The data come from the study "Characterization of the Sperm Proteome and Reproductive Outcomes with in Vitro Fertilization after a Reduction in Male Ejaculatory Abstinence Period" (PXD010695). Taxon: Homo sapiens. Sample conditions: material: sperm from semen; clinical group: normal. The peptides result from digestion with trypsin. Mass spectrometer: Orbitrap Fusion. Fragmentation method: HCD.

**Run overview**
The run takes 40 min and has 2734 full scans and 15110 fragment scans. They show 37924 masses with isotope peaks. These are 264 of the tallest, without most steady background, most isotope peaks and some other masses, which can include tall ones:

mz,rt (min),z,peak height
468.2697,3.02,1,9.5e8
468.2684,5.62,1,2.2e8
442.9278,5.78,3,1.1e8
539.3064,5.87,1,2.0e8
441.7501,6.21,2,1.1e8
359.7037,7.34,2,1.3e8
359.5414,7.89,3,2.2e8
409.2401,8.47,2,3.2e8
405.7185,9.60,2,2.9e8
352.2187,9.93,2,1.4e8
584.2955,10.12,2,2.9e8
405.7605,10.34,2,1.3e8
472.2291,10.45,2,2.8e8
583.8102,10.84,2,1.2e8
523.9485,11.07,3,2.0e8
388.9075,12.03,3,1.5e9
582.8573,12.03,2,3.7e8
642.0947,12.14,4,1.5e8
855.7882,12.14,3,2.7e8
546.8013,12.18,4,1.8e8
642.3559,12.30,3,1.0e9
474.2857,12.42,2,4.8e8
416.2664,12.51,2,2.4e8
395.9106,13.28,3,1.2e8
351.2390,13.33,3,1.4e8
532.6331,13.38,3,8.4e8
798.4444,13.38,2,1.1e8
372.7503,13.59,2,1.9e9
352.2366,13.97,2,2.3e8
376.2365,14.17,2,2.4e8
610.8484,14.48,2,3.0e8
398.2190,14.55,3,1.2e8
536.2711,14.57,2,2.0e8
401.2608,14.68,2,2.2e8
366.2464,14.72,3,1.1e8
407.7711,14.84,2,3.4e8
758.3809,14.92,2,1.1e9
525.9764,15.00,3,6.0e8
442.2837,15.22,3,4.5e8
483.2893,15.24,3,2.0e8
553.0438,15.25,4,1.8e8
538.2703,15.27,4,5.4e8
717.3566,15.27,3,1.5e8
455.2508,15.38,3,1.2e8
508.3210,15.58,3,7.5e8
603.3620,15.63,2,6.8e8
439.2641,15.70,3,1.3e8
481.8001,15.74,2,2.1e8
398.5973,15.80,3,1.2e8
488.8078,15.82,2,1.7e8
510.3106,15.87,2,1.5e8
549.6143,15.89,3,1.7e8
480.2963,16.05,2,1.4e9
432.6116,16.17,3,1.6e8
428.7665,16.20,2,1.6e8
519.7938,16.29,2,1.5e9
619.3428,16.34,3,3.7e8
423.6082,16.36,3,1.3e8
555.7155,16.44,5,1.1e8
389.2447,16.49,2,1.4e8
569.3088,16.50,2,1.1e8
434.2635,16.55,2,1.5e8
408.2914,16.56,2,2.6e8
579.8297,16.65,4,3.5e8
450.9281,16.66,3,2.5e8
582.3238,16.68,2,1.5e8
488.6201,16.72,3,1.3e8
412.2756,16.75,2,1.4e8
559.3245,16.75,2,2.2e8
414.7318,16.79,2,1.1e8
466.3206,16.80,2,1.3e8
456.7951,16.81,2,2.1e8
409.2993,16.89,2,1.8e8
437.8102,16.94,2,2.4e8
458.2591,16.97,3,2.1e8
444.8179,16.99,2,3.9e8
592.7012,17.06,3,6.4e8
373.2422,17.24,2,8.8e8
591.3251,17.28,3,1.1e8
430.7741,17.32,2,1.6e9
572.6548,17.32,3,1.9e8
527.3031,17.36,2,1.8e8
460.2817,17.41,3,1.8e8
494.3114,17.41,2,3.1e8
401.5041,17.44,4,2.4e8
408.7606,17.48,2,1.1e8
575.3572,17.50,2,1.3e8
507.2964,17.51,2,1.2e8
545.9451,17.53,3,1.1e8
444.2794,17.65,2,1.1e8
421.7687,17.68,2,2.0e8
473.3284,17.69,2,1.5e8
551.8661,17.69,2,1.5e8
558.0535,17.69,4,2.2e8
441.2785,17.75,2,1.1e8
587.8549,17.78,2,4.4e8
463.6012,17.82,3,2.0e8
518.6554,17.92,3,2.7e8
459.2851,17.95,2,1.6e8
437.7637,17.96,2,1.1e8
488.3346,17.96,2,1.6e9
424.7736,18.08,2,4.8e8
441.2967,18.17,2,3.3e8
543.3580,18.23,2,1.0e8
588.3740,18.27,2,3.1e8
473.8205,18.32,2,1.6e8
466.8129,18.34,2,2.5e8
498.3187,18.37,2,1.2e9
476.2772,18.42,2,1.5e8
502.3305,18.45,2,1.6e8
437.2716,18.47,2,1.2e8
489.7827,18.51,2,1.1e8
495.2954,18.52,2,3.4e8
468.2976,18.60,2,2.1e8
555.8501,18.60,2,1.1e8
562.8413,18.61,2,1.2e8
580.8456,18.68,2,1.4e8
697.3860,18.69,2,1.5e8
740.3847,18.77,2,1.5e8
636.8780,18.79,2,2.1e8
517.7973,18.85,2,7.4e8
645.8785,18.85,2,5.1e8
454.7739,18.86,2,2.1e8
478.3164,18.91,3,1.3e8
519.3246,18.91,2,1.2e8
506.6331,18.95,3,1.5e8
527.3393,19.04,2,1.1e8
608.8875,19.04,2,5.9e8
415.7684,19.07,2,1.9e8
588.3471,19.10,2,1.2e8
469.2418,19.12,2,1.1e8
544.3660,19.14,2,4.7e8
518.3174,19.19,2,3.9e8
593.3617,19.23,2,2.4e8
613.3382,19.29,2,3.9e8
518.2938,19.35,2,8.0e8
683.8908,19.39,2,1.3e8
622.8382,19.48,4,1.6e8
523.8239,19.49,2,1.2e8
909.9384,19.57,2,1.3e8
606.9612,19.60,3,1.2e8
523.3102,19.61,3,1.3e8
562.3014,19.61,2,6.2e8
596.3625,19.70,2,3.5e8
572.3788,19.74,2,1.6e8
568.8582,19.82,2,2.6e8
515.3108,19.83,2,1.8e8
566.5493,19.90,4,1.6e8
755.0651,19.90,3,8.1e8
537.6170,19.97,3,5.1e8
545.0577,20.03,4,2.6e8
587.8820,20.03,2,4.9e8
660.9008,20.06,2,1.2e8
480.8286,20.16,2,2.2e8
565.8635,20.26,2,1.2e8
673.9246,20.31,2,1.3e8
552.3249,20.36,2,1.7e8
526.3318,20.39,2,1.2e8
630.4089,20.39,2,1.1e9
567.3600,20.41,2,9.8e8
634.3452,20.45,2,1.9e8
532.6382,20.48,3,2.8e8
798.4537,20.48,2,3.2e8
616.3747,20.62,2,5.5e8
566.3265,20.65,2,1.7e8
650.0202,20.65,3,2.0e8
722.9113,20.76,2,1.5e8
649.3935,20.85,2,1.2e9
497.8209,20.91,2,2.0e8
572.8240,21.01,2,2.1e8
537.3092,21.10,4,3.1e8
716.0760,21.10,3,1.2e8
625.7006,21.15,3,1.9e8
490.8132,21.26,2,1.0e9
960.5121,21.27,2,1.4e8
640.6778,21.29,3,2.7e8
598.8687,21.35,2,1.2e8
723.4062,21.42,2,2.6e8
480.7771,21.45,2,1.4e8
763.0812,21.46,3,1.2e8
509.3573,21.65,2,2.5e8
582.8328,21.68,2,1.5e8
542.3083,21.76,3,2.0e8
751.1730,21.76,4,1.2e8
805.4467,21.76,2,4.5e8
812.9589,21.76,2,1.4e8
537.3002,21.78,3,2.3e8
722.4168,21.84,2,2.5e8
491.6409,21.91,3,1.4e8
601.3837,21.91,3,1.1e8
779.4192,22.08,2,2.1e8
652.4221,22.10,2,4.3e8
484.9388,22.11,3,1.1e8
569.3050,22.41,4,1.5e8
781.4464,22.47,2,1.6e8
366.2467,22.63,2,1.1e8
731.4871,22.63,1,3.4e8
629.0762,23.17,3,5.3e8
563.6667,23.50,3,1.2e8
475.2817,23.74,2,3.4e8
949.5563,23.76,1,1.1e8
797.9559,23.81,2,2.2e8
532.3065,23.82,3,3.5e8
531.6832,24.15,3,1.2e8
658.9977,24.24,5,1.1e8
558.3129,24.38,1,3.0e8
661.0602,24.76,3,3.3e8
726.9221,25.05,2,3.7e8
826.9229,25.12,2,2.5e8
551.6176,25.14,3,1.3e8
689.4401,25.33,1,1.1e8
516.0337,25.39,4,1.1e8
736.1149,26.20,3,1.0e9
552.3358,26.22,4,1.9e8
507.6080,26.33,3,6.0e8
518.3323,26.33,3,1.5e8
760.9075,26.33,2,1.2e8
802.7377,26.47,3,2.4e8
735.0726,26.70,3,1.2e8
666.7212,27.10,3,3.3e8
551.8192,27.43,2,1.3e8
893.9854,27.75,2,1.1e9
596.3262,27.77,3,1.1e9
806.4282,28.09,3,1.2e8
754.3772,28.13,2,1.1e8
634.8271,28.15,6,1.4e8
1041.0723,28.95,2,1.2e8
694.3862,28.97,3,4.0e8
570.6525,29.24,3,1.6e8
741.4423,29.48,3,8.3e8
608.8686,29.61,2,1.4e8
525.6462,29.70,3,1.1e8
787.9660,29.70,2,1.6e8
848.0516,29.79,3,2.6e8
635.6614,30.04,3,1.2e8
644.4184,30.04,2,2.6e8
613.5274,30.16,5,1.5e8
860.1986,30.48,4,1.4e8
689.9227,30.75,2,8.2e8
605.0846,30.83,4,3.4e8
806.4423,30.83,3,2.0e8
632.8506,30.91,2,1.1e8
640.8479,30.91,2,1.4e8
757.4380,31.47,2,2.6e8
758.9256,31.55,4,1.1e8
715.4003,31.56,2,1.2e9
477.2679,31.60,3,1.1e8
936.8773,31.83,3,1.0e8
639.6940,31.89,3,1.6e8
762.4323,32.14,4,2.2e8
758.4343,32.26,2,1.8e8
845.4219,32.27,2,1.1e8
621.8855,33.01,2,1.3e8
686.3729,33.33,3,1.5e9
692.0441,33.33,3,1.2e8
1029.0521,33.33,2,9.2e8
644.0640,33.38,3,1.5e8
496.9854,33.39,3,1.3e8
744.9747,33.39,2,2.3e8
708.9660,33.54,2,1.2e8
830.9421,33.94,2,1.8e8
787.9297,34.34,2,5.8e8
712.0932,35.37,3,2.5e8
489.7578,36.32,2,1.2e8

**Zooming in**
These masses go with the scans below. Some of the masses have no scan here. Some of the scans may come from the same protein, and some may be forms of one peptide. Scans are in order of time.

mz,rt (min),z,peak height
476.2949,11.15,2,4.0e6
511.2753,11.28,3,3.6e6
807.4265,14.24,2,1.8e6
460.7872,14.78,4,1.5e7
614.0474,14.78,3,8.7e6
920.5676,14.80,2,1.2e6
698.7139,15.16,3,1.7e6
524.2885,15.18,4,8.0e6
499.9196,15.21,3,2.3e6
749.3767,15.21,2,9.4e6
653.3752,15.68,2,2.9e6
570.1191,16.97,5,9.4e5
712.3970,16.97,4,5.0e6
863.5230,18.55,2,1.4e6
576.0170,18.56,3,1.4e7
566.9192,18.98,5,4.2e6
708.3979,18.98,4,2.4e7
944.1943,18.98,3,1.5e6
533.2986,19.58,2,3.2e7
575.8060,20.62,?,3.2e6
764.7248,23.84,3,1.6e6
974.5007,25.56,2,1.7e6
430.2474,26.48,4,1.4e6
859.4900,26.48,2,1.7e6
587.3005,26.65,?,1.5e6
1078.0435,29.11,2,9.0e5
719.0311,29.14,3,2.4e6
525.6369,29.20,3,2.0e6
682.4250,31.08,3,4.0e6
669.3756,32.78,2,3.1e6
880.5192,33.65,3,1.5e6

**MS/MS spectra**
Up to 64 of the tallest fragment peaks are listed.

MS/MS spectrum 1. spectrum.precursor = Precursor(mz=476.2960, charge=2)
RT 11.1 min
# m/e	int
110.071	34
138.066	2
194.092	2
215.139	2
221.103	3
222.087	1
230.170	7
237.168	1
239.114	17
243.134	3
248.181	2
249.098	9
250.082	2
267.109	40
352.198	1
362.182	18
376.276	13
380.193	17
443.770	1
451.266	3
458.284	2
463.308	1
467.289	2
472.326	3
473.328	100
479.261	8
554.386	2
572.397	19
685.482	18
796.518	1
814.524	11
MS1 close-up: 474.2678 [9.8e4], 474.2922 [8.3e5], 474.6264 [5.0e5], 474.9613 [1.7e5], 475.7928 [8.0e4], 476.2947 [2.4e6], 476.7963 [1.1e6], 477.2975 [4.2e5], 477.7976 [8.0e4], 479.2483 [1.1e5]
ID: no confident match

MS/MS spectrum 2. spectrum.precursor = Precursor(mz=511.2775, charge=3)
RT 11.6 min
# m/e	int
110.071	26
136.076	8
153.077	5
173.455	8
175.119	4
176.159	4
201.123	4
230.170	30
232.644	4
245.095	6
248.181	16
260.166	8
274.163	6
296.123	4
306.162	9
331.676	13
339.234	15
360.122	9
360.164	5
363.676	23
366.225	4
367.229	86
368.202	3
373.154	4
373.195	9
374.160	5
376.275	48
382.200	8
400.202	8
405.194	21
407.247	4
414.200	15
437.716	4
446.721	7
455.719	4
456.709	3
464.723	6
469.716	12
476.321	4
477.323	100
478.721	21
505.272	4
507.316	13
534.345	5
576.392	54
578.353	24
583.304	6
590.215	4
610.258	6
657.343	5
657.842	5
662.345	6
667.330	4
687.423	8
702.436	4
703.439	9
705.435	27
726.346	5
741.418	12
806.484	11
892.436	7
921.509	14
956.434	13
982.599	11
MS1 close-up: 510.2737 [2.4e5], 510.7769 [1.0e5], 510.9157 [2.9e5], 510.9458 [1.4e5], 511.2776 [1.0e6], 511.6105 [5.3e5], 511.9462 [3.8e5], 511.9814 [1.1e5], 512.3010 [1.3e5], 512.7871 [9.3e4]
ID: (+229.16)-HPM(+15.99)DTEVTK(+229.16)
Posterior probability: 99%
From: AP-2 complex subunit alpha-2 (AP2A2, O94973)
Fragment ions: 376.275 (y1), 477.323 (y2), 576.392 (y3), 705.435 (y4), 806.484 (y5), 921.509 (y6), 583.304 (y8^2+), 367.229 (b1), 232.644 (b2^2+), 306.162 (b3^2+), 726.346 (b4), 363.676 (b4^2+), 414.200 (b5^2+), 956.434 (b6), 478.721 (b6^2+), 687.423 (y4-H2O), 662.345 (b4-CH4SO), 405.194 (b5-H2O^2+), 892.436 (b6-CH4SO), 469.716 (b6-H2O^2+), 339.234 (a1), 505.272 (p-H2O^3+), 201.123 (internal VT), 245.095 (internal PM(+15.99)), 360.122 (internal PM(+15.99)D), 590.215 (internal PM(+15.99)DTE), 110.071 (H immonium), 230.170 (whole tag)

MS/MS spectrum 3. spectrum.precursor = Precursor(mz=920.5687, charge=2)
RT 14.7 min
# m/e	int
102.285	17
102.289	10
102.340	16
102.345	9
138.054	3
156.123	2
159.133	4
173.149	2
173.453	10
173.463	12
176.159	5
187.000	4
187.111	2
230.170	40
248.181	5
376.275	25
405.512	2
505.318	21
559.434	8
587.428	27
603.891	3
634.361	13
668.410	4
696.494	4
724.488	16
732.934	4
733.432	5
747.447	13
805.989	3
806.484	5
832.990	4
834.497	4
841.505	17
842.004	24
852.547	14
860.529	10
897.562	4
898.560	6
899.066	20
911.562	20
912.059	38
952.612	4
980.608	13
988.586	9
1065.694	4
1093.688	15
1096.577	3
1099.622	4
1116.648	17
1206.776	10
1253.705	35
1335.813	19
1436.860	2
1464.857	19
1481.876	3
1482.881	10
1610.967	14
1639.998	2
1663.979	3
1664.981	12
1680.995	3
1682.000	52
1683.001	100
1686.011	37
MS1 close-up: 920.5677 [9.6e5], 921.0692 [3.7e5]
ID: (+229.16)-K(+229.16)HQQLLEEK(+229.16)
Posterior probability: 99%
From: Myosin-10 (MYH10, P35580)
Fragment ions: 376.275 (y1), 505.318 (y2), 634.361 (y3), 747.447 (y4), 860.529 (y5), 988.586 (y6), 1116.648 (y7), 1253.705 (y8), 587.428 (b1), 724.488 (b2), 852.547 (b3), 980.608 (b4), 1093.688 (b5), 1206.776 (b6), 603.891 (b6^2+), 1335.813 (b7), 668.410 (b7^2+), 1464.857 (b8), 732.934 (b8^2+), 1099.622 (y7-NH3), 559.434 (a1), 696.494 (a2), 952.612 (a4), 1065.694 (a5), 1436.860 (a8), 911.562 (p-H2O^2+), 912.059 (p-NH3^2+), 230.170 (whole tag), 733.432 (b8^2+ 13C)

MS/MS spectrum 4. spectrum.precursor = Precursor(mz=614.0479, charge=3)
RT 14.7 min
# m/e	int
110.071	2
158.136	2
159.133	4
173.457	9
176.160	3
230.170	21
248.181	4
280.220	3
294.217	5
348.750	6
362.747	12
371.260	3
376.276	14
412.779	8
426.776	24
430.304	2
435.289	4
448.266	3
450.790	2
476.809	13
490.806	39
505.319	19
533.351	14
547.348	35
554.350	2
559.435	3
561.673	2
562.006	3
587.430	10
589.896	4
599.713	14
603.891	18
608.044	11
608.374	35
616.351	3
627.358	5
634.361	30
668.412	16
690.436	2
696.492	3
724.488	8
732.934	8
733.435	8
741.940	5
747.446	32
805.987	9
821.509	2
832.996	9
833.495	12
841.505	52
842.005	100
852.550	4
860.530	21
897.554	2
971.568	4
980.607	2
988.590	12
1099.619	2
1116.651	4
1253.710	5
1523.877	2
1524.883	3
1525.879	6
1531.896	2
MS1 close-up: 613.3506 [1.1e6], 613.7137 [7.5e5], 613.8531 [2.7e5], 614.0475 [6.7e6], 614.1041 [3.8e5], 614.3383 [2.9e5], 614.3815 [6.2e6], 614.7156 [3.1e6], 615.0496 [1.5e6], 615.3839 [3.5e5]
Same neutral mass as scan 3, at another charge and at about the same time. Recurring here: scan 3's y1, y2, y3, y4, y5, y6, y7 and y8.
ID: (+229.16)-K(+229.16)HQQLLEEK(+229.16)
Posterior probability: 99%
From: Myosin-10 (MYH10, P35580)
Fragment ions: 376.276 (y1), 505.319 (y2), 634.361 (y3), 747.446 (y4), 860.530 (y5), 988.590 (y6), 1116.651 (y7), 1253.710 (y8), 627.358 (y8^2+), 587.430 (b1), 294.217 (b1^2+), 724.488 (b2), 362.747 (b2^2+), 852.550 (b3), 426.776 (b3^2+), 980.607 (b4), 490.806 (b4^2+), 547.348 (b5^2+), 603.891 (b6^2+), 668.412 (b7^2+), 732.934 (b8^2+), 616.351 (y3-H2O), 971.568 (y6-NH3), 1099.619 (y7-NH3), 559.435 (a1), 696.492 (a2), 608.044 (p-H2O^3+), 608.374 (p-NH3^3+), 110.071 (H immonium), 230.170 (whole tag), 733.435 (b8^2+ 13C)

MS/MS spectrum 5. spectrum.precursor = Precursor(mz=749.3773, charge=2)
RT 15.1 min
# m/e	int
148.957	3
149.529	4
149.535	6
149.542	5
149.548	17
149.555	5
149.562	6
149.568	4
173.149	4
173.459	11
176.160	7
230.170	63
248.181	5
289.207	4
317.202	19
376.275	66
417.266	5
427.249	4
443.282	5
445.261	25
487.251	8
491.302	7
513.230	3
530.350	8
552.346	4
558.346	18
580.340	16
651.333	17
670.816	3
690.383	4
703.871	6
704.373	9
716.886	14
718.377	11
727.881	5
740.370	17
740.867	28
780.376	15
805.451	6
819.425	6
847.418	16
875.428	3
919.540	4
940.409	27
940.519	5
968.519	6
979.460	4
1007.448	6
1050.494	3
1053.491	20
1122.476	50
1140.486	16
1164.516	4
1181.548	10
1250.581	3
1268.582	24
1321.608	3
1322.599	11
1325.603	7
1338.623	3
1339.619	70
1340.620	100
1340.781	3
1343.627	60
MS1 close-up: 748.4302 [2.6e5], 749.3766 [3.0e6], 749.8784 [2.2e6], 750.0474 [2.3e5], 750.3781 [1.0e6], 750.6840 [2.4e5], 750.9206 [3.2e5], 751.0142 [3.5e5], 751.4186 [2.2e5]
ID: (+229.16)-SQLC(+57.02)EC(+57.02)DK(+229.16)
Posterior probability: 99%
From: Phospholipase A2, membrane associated (PLA2G2A, P14555)
Fragment ions: 376.275 (y1), 491.302 (y2), 651.333 (y3), 780.376 (y4), 940.409 (y5), 1053.491 (y6), 1181.548 (y7), 317.202 (b1), 445.261 (b2), 558.346 (b3), 718.377 (b4), 847.418 (b5), 1007.448 (b6), 1122.476 (b7), 1164.516 (y7-NH3), 427.249 (b2-H2O), 289.207 (a1), 417.266 (a2), 530.350 (a3), 690.383 (a4), 819.425 (a5), 979.460 (a6), 740.370 (p-H2O^2+), 740.867 (p-NH3^2+), 230.170 (whole tag)

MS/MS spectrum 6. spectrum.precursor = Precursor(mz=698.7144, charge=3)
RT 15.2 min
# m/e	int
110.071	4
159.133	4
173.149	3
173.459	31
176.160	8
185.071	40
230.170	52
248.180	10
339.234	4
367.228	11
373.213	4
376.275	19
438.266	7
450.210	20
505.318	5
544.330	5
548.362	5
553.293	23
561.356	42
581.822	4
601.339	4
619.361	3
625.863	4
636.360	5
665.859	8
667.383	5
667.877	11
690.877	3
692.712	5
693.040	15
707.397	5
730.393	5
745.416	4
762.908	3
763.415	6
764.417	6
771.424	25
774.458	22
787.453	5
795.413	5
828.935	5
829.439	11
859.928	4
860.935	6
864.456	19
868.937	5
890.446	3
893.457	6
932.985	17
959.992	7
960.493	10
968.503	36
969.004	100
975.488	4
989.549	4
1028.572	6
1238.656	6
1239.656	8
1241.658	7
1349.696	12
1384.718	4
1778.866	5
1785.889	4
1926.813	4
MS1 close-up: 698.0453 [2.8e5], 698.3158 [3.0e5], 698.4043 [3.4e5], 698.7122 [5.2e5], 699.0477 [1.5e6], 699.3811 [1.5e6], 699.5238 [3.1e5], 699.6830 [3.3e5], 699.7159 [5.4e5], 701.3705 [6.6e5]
ID: (+229.16)-HADQYK(+229.16)EQMEK(+229.16)
Posterior probability: 99%
From: Myosin-10 (MYH10, P35580)
Fragment ions: 376.275 (y1), 505.318 (y2), 636.360 (y3), 764.417 (y4), 893.457 (y5), 625.863 (y6^2+), 707.397 (y7^2+), 771.424 (y8^2+), 828.935 (y9^2+), 864.456 (y10^2+), 367.228 (b1), 438.266 (b2), 553.293 (b3), 601.339 (b6^2+), 665.859 (b7^2+), 795.413 (b9^2+), 859.928 (b10^2+), 762.908 (y8-NH3^2+), 339.234 (a1), 692.712 (p-H2O^3+), 693.040 (p-NH3^3+), 110.071 (H immonium), 230.170 (whole tag), 763.415 (y8-NH3^2+ 13C)

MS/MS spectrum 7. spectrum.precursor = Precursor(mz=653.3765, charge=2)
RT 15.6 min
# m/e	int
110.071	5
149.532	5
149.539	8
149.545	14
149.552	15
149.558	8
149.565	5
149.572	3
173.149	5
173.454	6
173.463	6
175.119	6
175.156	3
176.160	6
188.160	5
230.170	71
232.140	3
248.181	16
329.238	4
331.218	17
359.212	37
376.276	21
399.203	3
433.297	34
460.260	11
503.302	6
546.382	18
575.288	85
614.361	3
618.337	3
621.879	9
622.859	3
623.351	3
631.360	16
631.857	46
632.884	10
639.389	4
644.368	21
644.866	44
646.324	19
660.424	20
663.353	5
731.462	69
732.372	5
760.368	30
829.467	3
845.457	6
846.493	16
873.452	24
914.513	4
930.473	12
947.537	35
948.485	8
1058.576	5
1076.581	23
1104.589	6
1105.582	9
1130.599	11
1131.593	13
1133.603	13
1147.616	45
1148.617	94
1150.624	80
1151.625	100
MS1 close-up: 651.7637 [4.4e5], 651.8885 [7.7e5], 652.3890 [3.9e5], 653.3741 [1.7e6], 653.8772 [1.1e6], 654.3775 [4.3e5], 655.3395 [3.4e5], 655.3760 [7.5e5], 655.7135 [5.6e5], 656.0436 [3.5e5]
ID: (+229.16)-ETDANLGK(+229.16)
Posterior probability: 99%
From: Vesicle transport through interaction with t-SNAREs homolog 1A (VTI1A, Q96AJ9)
Fragment ions: 376.276 (y1), 433.297 (y2), 546.382 (y3), 660.424 (y4), 731.462 (y5), 846.493 (y6), 947.537 (y7), 359.212 (b1), 460.260 (b2), 575.288 (b3), 646.324 (b4), 760.368 (b5), 873.452 (b6), 930.473 (b7), 829.467 (y6-NH3), 331.218 (a1), 732.372 (a5), 845.457 (a6), 644.368 (p-H2O^2+), 644.866 (p-NH3^2+), 230.170 (whole tag)

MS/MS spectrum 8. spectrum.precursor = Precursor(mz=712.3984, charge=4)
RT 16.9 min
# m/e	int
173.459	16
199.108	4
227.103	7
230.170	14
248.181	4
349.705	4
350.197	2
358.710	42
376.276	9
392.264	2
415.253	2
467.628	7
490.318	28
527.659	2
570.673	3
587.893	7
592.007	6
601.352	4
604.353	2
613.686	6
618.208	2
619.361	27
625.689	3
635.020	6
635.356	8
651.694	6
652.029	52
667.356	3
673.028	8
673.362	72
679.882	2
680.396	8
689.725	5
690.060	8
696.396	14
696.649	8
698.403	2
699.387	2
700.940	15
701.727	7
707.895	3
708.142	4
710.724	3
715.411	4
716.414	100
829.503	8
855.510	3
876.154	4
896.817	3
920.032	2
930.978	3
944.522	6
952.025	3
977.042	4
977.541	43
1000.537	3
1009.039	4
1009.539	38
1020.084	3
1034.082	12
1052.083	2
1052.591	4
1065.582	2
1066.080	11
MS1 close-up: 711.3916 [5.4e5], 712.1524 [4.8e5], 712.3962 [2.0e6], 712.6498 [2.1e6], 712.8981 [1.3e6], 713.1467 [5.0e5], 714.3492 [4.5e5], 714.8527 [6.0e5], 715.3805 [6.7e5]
ID: (+229.16)-K(+229.16)ETK(+229.16)PEPM(+15.99)EEDLPENK(+229.16)
Posterior probability: 99%
From: Stress-induced-phosphoprotein 1 (STIP1, P31948)
Fragment ions: 376.276 (y1), 490.318 (y2), 619.361 (y3), 716.414 (y4), 358.710 (y4^2+), 829.503 (y5), 415.253 (y5^2+), 944.522 (y6), 587.893 (b4^2+), 392.264 (b4^3+), 700.940 (b6^2+), 467.628 (b6^3+), 592.007 (b9^3+), 952.025 (b10^2+), 635.020 (b10^3+), 1009.539 (b11^2+), 673.362 (b11^3+), 1066.080 (b12^2+), 601.352 (y3-H2O), 698.403 (y4-H2O), 699.387 (y4-NH3), 349.705 (y4-H2O^2+), 350.197 (y4-NH3^2+), 1000.537 (b11-H2O^2+), 696.396 (p-CH4SO^4+), 707.895 (p-H2O^4+), 708.142 (p-NH3^4+), 199.108 (internal PE-CO), 227.103 (internal PE), 618.208 (internal PM(+15.99)EED), 230.170 (whole tag), 635.356 (b10^3+ 13C), 696.649 (p-CH4SO^4+ 13C)

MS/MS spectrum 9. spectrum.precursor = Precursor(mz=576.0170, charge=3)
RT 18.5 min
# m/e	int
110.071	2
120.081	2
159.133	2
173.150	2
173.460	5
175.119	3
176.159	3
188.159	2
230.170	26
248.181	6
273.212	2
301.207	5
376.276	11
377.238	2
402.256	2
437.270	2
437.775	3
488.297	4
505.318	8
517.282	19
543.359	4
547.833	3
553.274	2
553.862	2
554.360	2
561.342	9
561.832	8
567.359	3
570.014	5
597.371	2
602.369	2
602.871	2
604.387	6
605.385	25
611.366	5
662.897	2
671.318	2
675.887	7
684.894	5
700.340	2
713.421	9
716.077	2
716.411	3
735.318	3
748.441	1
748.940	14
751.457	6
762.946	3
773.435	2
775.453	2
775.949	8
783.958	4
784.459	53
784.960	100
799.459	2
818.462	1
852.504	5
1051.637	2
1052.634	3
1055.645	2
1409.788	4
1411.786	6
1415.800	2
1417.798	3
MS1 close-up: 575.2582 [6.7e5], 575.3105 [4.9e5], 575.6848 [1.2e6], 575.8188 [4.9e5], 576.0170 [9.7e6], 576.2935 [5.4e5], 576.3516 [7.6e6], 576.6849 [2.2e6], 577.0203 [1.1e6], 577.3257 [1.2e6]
ID: (+229.16)-ATDK(+229.16)TFVEK(+229.16)
Posterior probability: 99%
From: Myosin-10 (MYH10, P35580)
Fragment ions: 376.276 (y1), 505.318 (y2), 604.387 (y3), 751.457 (y4), 852.504 (y5), 605.385 (y6^2+), 662.897 (y7^2+), 713.421 (y8^2+), 301.207 (b1), 402.256 (b2), 517.282 (b3), 437.775 (b4^2+), 488.297 (b5^2+), 561.832 (b6^2+), 611.366 (b7^2+), 675.887 (b8^2+), 273.212 (a1), 570.014 (p-H2O^3+), 120.081 (F immonium), 230.170 (whole tag)

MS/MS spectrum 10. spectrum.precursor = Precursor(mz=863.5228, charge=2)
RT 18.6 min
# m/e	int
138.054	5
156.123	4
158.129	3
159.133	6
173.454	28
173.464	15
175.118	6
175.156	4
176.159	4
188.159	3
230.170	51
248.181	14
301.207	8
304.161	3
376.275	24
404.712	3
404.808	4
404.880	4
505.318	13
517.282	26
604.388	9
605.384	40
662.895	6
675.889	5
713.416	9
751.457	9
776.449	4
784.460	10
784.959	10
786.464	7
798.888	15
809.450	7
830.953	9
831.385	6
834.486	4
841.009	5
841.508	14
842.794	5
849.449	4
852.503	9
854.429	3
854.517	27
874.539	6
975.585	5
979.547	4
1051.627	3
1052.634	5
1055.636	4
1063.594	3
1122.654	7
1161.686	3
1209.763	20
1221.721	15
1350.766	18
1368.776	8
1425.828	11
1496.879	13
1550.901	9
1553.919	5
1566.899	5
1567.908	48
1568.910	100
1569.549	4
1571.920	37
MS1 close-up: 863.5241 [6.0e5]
Same neutral mass as scan 9, in a different charge state and at about the same time. The peaks in common include that scan's y1, y2, y3, y4, y5, y6^2+, y7^2+ and y8^2+.
ID: (+229.16)-ATDK(+229.16)TFVEK(+229.16)
Posterior probability: 99%
From: Myosin-10 (MYH10, P35580)
Fragment ions: 376.275 (y1), 505.318 (y2), 604.388 (y3), 751.457 (y4), 852.503 (y5), 1209.763 (y6), 605.384 (y6^2+), 662.895 (y7^2+), 1425.828 (y8), 713.416 (y8^2+), 301.207 (b1), 517.282 (b3), 874.539 (b4), 975.585 (b5), 1122.654 (b6), 1221.721 (b7), 1350.766 (b8), 675.889 (b8^2+), 834.486 (y5-H2O), 854.517 (p-H2O^2+), 230.170 (whole tag)

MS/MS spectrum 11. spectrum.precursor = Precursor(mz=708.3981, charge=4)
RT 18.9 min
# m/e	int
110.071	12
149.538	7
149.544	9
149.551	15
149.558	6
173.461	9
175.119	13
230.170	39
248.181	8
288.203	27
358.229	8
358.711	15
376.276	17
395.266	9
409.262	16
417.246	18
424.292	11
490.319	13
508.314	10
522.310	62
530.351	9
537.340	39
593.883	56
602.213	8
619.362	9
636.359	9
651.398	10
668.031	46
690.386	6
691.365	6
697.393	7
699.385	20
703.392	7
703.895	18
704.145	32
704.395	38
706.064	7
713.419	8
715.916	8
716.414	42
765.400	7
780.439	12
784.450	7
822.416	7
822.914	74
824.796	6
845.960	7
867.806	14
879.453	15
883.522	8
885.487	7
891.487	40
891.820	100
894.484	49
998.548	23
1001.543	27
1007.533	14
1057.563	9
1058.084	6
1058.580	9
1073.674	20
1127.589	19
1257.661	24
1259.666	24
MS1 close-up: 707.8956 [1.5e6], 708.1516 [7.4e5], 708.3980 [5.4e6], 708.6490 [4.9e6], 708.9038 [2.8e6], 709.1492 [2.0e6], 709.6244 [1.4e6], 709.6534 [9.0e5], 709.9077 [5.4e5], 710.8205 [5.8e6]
ID: (+229.16)-ETK(+229.16)PEPMEEDLPENK(+229.16)K(+229.16)
Posterior probability: 98%
From: Stress-induced-phosphoprotein 1 (STIP1, P31948)
Fragment ions: 376.276 (y1), 424.292 (y3^2+), 1073.674 (y5), 537.340 (y5^2+), 593.883 (y6^2+), 651.398 (y7^2+), 715.916 (y8^2+), 780.439 (y9^2+), 845.960 (y10^2+), 894.484 (y11^2+), 1007.533 (y13^2+), 824.796 (y15^3+), 409.262 (b3^2+), 522.310 (b5^2+), 636.359 (b7^2+), 765.400 (b9^2+), 822.914 (b10^2+), 879.453 (b11^2+), 885.487 (y11-H2O^2+), 703.895 (p-H2O^4+), 704.145 (p-NH3^4+), 602.213 (internal PMEED), 230.170 (whole tag), 704.395 (p-NH3^4+ 13C)

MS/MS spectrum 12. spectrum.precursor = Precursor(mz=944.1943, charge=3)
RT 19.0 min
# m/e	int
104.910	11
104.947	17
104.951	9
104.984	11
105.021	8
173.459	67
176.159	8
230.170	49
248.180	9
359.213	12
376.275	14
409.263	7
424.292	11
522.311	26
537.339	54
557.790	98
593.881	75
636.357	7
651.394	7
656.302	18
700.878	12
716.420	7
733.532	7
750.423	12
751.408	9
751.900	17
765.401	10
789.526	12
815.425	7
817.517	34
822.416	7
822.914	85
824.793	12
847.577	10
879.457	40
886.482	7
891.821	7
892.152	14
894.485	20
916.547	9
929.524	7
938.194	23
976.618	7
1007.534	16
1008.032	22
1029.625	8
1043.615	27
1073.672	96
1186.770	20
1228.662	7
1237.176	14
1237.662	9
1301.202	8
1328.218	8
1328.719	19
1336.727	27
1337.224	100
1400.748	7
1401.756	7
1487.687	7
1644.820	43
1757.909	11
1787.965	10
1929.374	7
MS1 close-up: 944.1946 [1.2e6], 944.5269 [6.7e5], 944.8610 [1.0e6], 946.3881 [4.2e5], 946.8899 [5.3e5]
The same neutral mass as scan 11, at another charge and at about the same time. Shared peaks include scan 11's y3^2+, y5, y5^2+, y6^2+, y7^2+, y11^2+, y13^2+ and y15^3+.
ID: (+229.16)-ETK(+229.16)PEPMEEDLPENK(+229.16)K(+229.16)
Posterior probability: 99%
From: Stress-induced-phosphoprotein 1 (STIP1, P31948)
Fragment ions: 376.275 (y1), 733.532 (y2), 847.577 (y3), 424.292 (y3^2+), 976.618 (y4), 1073.672 (y5), 537.339 (y5^2+), 593.881 (y6^2+), 651.394 (y7^2+), 1787.965 (y11), 894.485 (y11^2+), 1007.534 (y13^2+), 824.793 (y15^3+), 359.213 (b1), 817.517 (b3), 409.263 (b3^2+), 1043.615 (b5), 522.311 (b5^2+), 636.357 (b7^2+), 1400.748 (b8), 700.878 (b8^2+), 765.401 (b9^2+), 1644.820 (b10), 822.914 (b10^2+), 1757.909 (b11), 879.457 (b11^2+), 789.526 (a3), 938.194 (p-H2O^3+), 230.170 (whole tag), 1008.032 (y13^2+ 13C), 1401.756 (b8 13C)

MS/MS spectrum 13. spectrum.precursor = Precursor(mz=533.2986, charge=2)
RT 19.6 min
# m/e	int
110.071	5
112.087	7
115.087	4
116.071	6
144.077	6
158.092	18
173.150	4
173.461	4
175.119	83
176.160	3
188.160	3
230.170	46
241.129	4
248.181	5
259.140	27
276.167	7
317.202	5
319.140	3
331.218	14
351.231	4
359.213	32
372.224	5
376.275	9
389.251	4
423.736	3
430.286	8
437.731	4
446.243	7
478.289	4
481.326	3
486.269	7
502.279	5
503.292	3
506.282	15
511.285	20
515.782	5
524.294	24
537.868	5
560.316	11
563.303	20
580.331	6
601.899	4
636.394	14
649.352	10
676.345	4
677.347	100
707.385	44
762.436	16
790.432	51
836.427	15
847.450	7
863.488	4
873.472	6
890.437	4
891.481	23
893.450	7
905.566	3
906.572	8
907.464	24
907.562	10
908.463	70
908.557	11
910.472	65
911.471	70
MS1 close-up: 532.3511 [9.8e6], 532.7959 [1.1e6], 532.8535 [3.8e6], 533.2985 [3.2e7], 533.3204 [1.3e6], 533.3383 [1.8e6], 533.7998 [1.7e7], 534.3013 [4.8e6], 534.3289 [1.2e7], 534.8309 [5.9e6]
ID: (+229.16)-EFGNLTR
Posterior probability: 99%
From: Cytochrome b-c1 complex subunit 8 (UQCRQ, O14949)
Fragment ions: 175.119 (y1), 276.167 (y2), 389.251 (y3), 503.292 (y4), 560.316 (y5), 707.385 (y6), 359.213 (b1), 506.282 (b2), 563.303 (b3), 677.347 (b4), 790.432 (b5), 891.481 (b6), 158.092 (y1-NH3), 259.140 (y2-NH3), 372.224 (y3-NH3), 486.269 (y4-NH3), 873.472 (b6-H2O), 331.218 (a1), 478.289 (a2), 649.352 (a4), 762.436 (a5), 863.488 (a6), 524.294 (p-H2O^2+), 319.140 (internal FGN), 112.087 (R-NH3 immonium), 230.170 (whole tag)

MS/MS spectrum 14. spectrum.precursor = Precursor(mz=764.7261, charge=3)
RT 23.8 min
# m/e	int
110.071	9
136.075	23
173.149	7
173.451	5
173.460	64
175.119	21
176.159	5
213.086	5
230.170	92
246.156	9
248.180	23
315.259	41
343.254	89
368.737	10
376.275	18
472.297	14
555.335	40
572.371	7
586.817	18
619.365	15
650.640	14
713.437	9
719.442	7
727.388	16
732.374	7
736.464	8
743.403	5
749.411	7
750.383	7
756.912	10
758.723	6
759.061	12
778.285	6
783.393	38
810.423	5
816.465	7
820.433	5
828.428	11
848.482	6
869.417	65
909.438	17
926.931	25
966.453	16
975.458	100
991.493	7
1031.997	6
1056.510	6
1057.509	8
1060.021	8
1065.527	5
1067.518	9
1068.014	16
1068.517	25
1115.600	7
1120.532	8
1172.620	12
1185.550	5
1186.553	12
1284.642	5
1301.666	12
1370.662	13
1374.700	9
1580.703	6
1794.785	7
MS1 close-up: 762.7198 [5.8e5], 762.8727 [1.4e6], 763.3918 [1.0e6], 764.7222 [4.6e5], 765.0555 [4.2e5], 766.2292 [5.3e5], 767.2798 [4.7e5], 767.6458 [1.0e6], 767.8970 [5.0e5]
ID: (+229.16)-LPN(+0.98)GDTYEGSYEFGK(+229.16)R
Posterior probability: 99%
From: Radial spoke head 1 homolog (RSPH1, Q8WYR4)
Fragment ions: 175.119 (y1), 736.464 (y4), 368.737 (y4^2+), 1115.600 (y7), 1172.620 (y8), 586.817 (y8^2+), 1301.666 (y9), 783.393 (y11^2+), 869.417 (y13^2+), 926.931 (y14^2+), 975.458 (y15^2+), 650.640 (y15^3+), 343.254 (b1), 555.335 (b3), 727.388 (b5), 828.428 (b6), 991.493 (b7), 1120.532 (b8), 572.371 (y3-NH3), 719.442 (y4-NH3), 848.482 (y5-NH3), 1284.642 (y9-NH3), 966.453 (y15-H2O^2+), 810.423 (b6-H2O), 315.259 (a1), 758.723 (p-H2O^3+), 213.086 (internal PN(+0.98)), 136.075 (Y immonium), 230.170 (whole tag), 759.061 (p-H2O^3+ 13C)

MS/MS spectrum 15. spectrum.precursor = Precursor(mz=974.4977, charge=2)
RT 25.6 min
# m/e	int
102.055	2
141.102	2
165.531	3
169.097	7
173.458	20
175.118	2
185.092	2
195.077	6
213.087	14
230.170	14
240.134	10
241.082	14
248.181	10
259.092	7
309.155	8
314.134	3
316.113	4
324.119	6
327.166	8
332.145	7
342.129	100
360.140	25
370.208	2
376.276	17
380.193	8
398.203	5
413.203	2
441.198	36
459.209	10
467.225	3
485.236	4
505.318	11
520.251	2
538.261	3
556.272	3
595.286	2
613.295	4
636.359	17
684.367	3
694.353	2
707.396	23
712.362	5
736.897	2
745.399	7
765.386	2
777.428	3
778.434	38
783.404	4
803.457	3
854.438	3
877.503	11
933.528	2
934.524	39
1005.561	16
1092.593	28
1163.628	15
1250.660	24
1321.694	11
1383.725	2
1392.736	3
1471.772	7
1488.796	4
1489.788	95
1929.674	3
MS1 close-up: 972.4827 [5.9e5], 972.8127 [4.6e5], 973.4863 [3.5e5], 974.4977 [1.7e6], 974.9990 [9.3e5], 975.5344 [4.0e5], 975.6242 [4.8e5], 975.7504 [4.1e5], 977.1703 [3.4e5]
ID: (+42.01)-SETVPAASASAGVAAMEK(+229.16)
Posterior probability: 99%
From: Histone H1t (H1-6, P22492)
Fragment ions: 376.276 (y1), 505.318 (y2), 636.359 (y3), 707.396 (y4), 778.434 (y5), 877.503 (y6), 934.524 (y7), 1005.561 (y8), 1092.593 (y9), 1163.628 (y10), 1250.660 (y11), 1321.694 (y12), 1392.736 (y13), 1489.788 (y14), 745.399 (y14^2+), 259.092 (b2), 360.140 (b3), 459.209 (b4), 1471.772 (y14-H2O), 241.082 (b2-H2O), 342.129 (b3-H2O), 441.198 (b4-H2O), 102.055 (a1), 332.145 (a3), 141.102 (internal PA-CO), 169.097 (internal PA), 240.134 (internal PAA), 327.166 (internal PAAS), 398.203 (internal PAASA), 485.236 (internal PAASAS), 230.170 (whole tag)

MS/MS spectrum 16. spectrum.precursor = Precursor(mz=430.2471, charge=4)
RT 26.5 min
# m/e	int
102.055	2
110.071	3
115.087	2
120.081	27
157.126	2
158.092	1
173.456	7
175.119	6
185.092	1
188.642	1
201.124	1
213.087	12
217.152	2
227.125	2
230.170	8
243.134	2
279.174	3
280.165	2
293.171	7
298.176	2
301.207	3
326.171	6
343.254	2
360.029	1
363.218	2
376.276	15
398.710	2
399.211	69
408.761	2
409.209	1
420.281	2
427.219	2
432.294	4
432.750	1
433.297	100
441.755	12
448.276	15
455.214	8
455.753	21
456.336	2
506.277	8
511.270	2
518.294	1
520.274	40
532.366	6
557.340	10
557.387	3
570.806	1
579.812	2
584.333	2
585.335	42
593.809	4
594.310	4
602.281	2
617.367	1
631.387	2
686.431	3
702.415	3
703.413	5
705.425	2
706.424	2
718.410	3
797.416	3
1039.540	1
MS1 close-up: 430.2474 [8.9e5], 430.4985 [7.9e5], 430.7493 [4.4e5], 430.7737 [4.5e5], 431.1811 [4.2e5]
ID: (+229.16)-AFHPDLEFVGK(+229.16)
Posterior probability: 99%
From: Acyl-CoA 6-desaturase (FADS2, O95864)
Fragment ions: 376.276 (y1), 188.642 (y1^2+), 433.297 (y2), 217.152 (y2^2+), 532.366 (y3), 301.207 (b1), 448.276 (b2), 585.335 (b3), 293.171 (b3^2+), 797.416 (b5), 399.211 (b5^2+), 455.753 (b6^2+), 1039.540 (b7), 520.274 (b7^2+), 593.809 (b8^2+), 511.270 (b7-H2O^2+), 420.281 (a2), 557.340 (a3), 185.092 (internal PD-CO), 213.087 (internal PD), 243.134 (internal LE), 326.171 (internal PDL), 455.214 (internal PDLE), 602.281 (internal PDLEF), 102.055 (E immonium), 110.071 (H immonium), 120.081 (F immonium), 230.170 (whole tag), 594.310 (b8^2+ 13C)

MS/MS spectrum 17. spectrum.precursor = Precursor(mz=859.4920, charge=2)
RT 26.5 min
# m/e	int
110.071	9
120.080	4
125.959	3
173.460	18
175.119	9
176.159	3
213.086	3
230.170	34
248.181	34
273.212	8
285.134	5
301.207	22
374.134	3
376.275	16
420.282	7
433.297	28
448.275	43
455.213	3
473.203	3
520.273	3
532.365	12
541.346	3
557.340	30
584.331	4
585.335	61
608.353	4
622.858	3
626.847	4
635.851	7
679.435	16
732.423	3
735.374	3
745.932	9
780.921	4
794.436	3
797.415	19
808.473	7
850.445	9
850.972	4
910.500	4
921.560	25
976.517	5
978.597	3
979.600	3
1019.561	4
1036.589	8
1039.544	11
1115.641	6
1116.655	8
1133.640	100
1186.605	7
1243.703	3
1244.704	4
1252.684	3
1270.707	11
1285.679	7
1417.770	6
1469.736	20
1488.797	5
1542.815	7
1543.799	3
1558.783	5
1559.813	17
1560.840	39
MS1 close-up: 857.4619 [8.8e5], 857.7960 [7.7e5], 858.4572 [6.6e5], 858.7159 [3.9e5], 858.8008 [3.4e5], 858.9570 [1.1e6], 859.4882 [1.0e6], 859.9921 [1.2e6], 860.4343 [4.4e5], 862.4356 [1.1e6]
Same neutral mass as scan 16, in a different charge state and at about the same time. The peaks in common include that scan's b2, b3, b5, b7, b7^2+, y1, y2 and y3.
ID: (+229.16)-AFHPDLEFVGK(+229.16)
Posterior probability: 99%
From: Acyl-CoA 6-desaturase (FADS2, O95864)
Fragment ions: 376.275 (y1), 433.297 (y2), 532.365 (y3), 679.435 (y4), 808.473 (y5), 921.560 (y6), 1036.589 (y7), 1133.640 (y8), 1270.707 (y9), 635.851 (y9^2+), 1417.770 (y10), 301.207 (b1), 448.275 (b2), 585.335 (b3), 797.415 (b5), 910.500 (b6), 1039.544 (b7), 520.273 (b7^2+), 1186.605 (b8), 1285.679 (b9), 1019.561 (y7-NH3), 1252.684 (y9-H2O), 626.847 (y9-H2O^2+), 273.212 (a1), 420.282 (a2), 557.340 (a3), 850.972 (p-NH3^2+), 213.086 (internal PD), 285.134 (internal FH), 455.213 (internal PDLE), 110.071 (H immonium), 120.080 (F immonium), 230.170 (whole tag)

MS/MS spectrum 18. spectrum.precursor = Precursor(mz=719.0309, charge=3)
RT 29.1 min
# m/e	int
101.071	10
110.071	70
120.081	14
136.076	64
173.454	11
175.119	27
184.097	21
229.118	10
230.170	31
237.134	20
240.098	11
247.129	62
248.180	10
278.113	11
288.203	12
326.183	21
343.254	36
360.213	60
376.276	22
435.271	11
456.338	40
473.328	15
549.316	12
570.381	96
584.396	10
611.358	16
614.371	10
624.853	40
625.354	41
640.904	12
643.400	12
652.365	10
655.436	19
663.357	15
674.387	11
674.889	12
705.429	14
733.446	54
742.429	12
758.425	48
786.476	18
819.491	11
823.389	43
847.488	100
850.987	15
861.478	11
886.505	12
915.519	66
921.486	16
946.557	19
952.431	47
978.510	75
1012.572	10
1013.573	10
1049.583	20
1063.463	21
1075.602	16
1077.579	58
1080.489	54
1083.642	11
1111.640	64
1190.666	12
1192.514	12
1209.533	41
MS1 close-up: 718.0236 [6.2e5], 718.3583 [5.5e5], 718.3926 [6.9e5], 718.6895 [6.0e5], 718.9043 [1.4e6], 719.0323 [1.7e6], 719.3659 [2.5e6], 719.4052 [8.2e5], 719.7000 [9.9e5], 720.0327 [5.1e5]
ID: (+229.16)-IINYNVEQEC(+57.02)NNFLR
Posterior probability: 99%
From: WASH complex subunit 5 (WASHC5, Q12768)
Fragment ions: 175.119 (y1), 288.203 (y2), 435.271 (y3), 549.316 (y4), 663.357 (y5), 823.389 (y6), 952.431 (y7), 1080.489 (y8), 1209.533 (y9), 343.254 (b1), 456.338 (b2), 570.381 (b3), 733.446 (b4), 847.488 (b5), 946.557 (b6), 1075.602 (b7), 1063.463 (y8-NH3), 1192.514 (y9-NH3), 819.491 (a5), 229.118 (internal VE), 278.113 (internal NY), 101.071 (Q immonium), 120.081 (F immonium), 136.076 (Y immonium), 230.170 (whole tag)

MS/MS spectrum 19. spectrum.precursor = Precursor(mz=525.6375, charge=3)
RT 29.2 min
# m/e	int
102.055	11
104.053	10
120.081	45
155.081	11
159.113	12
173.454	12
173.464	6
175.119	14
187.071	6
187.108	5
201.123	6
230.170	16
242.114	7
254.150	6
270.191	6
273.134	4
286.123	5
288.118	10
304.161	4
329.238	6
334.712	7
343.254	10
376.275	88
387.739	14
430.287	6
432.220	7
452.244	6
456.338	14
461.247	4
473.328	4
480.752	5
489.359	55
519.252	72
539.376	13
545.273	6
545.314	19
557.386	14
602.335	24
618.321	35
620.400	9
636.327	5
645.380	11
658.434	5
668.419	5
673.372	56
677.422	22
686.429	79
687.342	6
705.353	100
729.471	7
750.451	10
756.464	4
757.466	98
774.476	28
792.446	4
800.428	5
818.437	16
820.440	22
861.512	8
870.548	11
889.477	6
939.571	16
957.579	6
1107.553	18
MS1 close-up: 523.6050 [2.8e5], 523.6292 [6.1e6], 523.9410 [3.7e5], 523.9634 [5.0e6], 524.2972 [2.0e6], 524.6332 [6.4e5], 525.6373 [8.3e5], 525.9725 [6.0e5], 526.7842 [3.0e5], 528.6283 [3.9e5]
ID: (+229.16)-LITEALSVSQER
Posterior probability: 99%
From: Histone H1t (H1-6, P22492)
Fragment ions: 175.119 (y1), 304.161 (y2), 432.220 (y3), 519.252 (y4), 618.321 (y5), 705.353 (y6), 818.437 (y7), 889.477 (y8), 343.254 (b1), 456.338 (b2), 557.386 (b3), 686.429 (b4), 757.466 (b5), 870.548 (b6), 957.579 (b7), 687.342 (y6-H2O), 800.428 (y7-H2O), 539.376 (b3-H2O), 668.419 (b4-H2O), 939.571 (b7-H2O), 658.434 (a4), 729.471 (a5), 159.113 (internal SV-CO), 187.108 (internal SV), 201.123 (internal LS), 102.055 (E immonium), 230.170 (whole tag)

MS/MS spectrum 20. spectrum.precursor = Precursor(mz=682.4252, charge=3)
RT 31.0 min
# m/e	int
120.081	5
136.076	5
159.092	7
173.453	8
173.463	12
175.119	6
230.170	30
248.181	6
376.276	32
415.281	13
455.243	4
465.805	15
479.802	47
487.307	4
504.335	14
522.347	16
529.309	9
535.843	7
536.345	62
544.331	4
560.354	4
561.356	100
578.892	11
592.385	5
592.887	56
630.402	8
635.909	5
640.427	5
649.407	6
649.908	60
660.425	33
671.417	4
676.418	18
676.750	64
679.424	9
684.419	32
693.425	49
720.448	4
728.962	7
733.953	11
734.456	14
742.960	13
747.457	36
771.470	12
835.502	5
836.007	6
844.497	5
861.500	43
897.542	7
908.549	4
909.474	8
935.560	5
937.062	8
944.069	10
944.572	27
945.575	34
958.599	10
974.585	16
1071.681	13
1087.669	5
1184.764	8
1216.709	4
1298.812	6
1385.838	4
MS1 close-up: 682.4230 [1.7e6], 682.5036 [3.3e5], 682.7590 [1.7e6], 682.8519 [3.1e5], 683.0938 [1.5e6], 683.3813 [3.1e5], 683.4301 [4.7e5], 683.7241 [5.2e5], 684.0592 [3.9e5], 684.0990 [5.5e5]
ID: (+229.16)-K(+229.16)LEELLNSVGQK(+229.16)
Posterior probability: 99%
From: Cytoplasmic dynein 2 heavy chain 1 (DYNC2H1, Q8NCM8)
Fragment ions: 376.276 (y1), 504.335 (y2), 561.356 (y3), 660.425 (y4), 747.457 (y5), 861.500 (y6), 974.585 (y7), 1087.669 (y8), 1216.709 (y9), 415.281 (b3^2+), 958.599 (b4), 479.802 (b4^2+), 1071.681 (b5), 536.345 (b5^2+), 1184.764 (b6), 592.887 (b6^2+), 1298.812 (b7), 649.908 (b7^2+), 1385.838 (b8), 693.425 (b8^2+), 742.960 (b9^2+), 771.470 (b10^2+), 835.502 (b11^2+), 487.307 (y2-NH3), 684.419 (b8-H2O^2+), 733.953 (b9-H2O^2+), 676.418 (p-H2O^3+), 676.750 (p-NH3^3+), 230.170 (whole tag), 734.456 (b9-H2O^2+ 13C), 836.007 (b11^2+ 13C)

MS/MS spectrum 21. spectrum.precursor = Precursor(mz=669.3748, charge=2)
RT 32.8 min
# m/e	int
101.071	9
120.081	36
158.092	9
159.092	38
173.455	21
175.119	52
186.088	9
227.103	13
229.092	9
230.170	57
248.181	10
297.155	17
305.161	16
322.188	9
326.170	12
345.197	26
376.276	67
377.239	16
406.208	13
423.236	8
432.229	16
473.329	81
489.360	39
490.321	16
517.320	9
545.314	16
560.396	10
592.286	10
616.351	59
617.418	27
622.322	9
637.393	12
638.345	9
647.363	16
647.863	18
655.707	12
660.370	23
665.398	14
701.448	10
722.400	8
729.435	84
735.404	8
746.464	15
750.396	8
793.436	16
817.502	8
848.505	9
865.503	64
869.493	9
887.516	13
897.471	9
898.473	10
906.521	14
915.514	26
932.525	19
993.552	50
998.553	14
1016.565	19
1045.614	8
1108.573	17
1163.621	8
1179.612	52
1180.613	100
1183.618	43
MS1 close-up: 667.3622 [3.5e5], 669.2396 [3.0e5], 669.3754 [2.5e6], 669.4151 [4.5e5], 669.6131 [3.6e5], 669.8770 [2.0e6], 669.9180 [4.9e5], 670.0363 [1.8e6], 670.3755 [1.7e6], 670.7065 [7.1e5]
ID: (+229.16)-DSLALWTFR
Posterior probability: 99%
From: TBC1 domain family member 8B (TBC1D8B, Q0IIM8)
Fragment ions: 175.119 (y1), 322.188 (y2), 423.236 (y3), 305.161 (y4^2+), 722.400 (y5), 793.436 (y6), 906.521 (y7), 993.552 (y8), 345.197 (b1), 432.229 (b2), 545.314 (b3), 616.351 (b4), 729.435 (b5), 915.514 (b6), 1016.565 (b7), 1163.621 (b8), 158.092 (y1-NH3), 406.208 (y3-NH3), 592.286 (y4-NH3), 998.553 (b7-H2O), 517.320 (a3), 887.516 (a6), 660.370 (p-H2O^2+), 120.081 (F immonium), 159.092 (W immonium), 230.170 (whole tag)

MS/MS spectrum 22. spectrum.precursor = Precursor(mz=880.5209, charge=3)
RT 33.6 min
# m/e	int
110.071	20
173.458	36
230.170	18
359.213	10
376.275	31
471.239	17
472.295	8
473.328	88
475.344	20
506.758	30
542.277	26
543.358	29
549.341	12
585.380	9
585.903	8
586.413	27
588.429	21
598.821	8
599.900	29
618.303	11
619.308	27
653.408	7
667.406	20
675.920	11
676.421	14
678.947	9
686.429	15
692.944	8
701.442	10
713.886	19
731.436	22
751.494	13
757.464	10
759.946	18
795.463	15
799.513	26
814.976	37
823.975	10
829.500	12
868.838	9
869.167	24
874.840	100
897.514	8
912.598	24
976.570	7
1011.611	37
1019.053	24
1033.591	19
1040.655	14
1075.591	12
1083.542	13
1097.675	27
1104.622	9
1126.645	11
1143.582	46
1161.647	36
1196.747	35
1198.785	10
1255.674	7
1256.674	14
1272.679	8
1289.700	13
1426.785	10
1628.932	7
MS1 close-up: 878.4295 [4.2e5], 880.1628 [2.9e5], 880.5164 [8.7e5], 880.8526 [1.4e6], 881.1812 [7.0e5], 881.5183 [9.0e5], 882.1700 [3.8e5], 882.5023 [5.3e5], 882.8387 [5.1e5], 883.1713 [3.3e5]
ID: (+229.16)-K(+229.16)LGTLNLWEDPYYLVK(+229.16)
Posterior probability: 99%
From: Cytoplasmic dynein 2 heavy chain 1 (DYNC2H1, Q8NCM8)
Fragment ions: 376.275 (y1), 475.344 (y2), 588.429 (y3), 751.494 (y4), 1011.611 (y6), 1126.645 (y7), 1255.674 (y8), 543.358 (b6^2+), 1198.785 (b7), 599.900 (b7^2+), 692.944 (b8^2+), 757.464 (b9^2+), 1628.932 (b10), 814.976 (b10^2+), 874.840 (p-NH3^3+), 230.170 (whole tag)

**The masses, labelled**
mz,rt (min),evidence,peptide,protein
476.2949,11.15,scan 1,unknown,-
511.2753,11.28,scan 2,(+229.16)-HPM(+15.99)DTEVTK(+229.16),AP2A2
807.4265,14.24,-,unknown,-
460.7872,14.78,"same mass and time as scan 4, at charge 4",(+229.16)-K(+229.16)HQQLLEEK(+229.16),MYH10
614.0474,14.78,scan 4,(+229.16)-K(+229.16)HQQLLEEK(+229.16),MYH10
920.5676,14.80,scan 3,(+229.16)-K(+229.16)HQQLLEEK(+229.16),MYH10
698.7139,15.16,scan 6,(+229.16)-HADQYK(+229.16)EQMEK(+229.16),MYH10
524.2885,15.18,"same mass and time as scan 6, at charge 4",(+229.16)-HADQYK(+229.16)EQMEK(+229.16),MYH10
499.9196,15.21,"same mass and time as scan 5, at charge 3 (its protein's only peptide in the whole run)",(+229.16)-SQLC(+57.02)EC(+57.02)DK(+229.16),PLA2G2A (rests on one peptide)
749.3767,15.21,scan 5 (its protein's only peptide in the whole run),(+229.16)-SQLC(+57.02)EC(+57.02)DK(+229.16),PLA2G2A (rests on one peptide)
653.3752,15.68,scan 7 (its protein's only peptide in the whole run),(+229.16)-ETDANLGK(+229.16),VTI1A (rests on one peptide)
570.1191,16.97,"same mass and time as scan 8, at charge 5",(+229.16)-K(+229.16)ETK(+229.16)PEPM(+15.99)EEDLPENK(+229.16),STIP1
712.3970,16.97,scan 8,(+229.16)-K(+229.16)ETK(+229.16)PEPM(+15.99)EEDLPENK(+229.16),STIP1
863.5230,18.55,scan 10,(+229.16)-ATDK(+229.16)TFVEK(+229.16),MYH10
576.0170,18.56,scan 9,(+229.16)-ATDK(+229.16)TFVEK(+229.16),MYH10
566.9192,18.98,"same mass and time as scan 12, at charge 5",(+229.16)-ETK(+229.16)PEPMEEDLPENK(+229.16)K(+229.16),STIP1
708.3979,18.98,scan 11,(+229.16)-ETK(+229.16)PEPMEEDLPENK(+229.16)K(+229.16),STIP1
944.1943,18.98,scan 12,(+229.16)-ETK(+229.16)PEPMEEDLPENK(+229.16)K(+229.16),STIP1
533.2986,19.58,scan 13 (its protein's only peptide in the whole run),(+229.16)-EFGNLTR,UQCRQ (rests on one peptide)
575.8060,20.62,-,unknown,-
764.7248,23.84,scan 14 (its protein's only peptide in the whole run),(+229.16)-LPN(+0.98)GDTYEGSYEFGK(+229.16)R,RSPH1 (rests on one peptide)
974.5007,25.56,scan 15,(+42.01)-SETVPAASASAGVAAMEK(+229.16),H1-6
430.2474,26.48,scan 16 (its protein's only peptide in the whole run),(+229.16)-AFHPDLEFVGK(+229.16),FADS2 (rests on one peptide)
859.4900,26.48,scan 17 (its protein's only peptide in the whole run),(+229.16)-AFHPDLEFVGK(+229.16),FADS2 (rests on one peptide)
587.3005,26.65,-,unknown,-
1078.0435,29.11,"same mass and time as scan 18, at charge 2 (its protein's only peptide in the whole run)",(+229.16)-IINYNVEQEC(+57.02)NNFLR,WASHC5 (rests on one peptide)
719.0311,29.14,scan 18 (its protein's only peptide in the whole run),(+229.16)-IINYNVEQEC(+57.02)NNFLR,WASHC5 (rests on one peptide)
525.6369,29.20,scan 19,(+229.16)-LITEALSVSQER,H1-6
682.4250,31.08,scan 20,(+229.16)-K(+229.16)LEELLNSVGQK(+229.16),DYNC2H1
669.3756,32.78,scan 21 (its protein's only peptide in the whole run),(+229.16)-DSLALWTFR,TBC1D8B (rests on one peptide)
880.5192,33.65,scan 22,(+229.16)-K(+229.16)LGTLNLWEDPYYLVK(+229.16),DYNC2H1

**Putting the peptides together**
- Scans 3, 4, 6, 9 and 10: 3 peptides of Myosin-10 (MYH10, P35580). These scans cover residues 544-552, 881-889 and 1864-1874 of its 1976 residues.
- Scans 8, 11 and 12: 2 peptides of Stress-induced-phosphoprotein 1 (STIP1, P31948). These scans cover residues 207-223 of its 543 residues.
- Scans 15 and 19: 2 peptides of Histone H1t (H1-6, P22492). These scans cover residues 2-19 and 47-58 of its 207 residues.
- Scans 20 and 22: 2 peptides of Cytoplasmic dynein 2 heavy chain 1 (DYNC2H1, Q8NCM8). These scans cover residues 266-281 and 3129-3140 of its 4307 residues.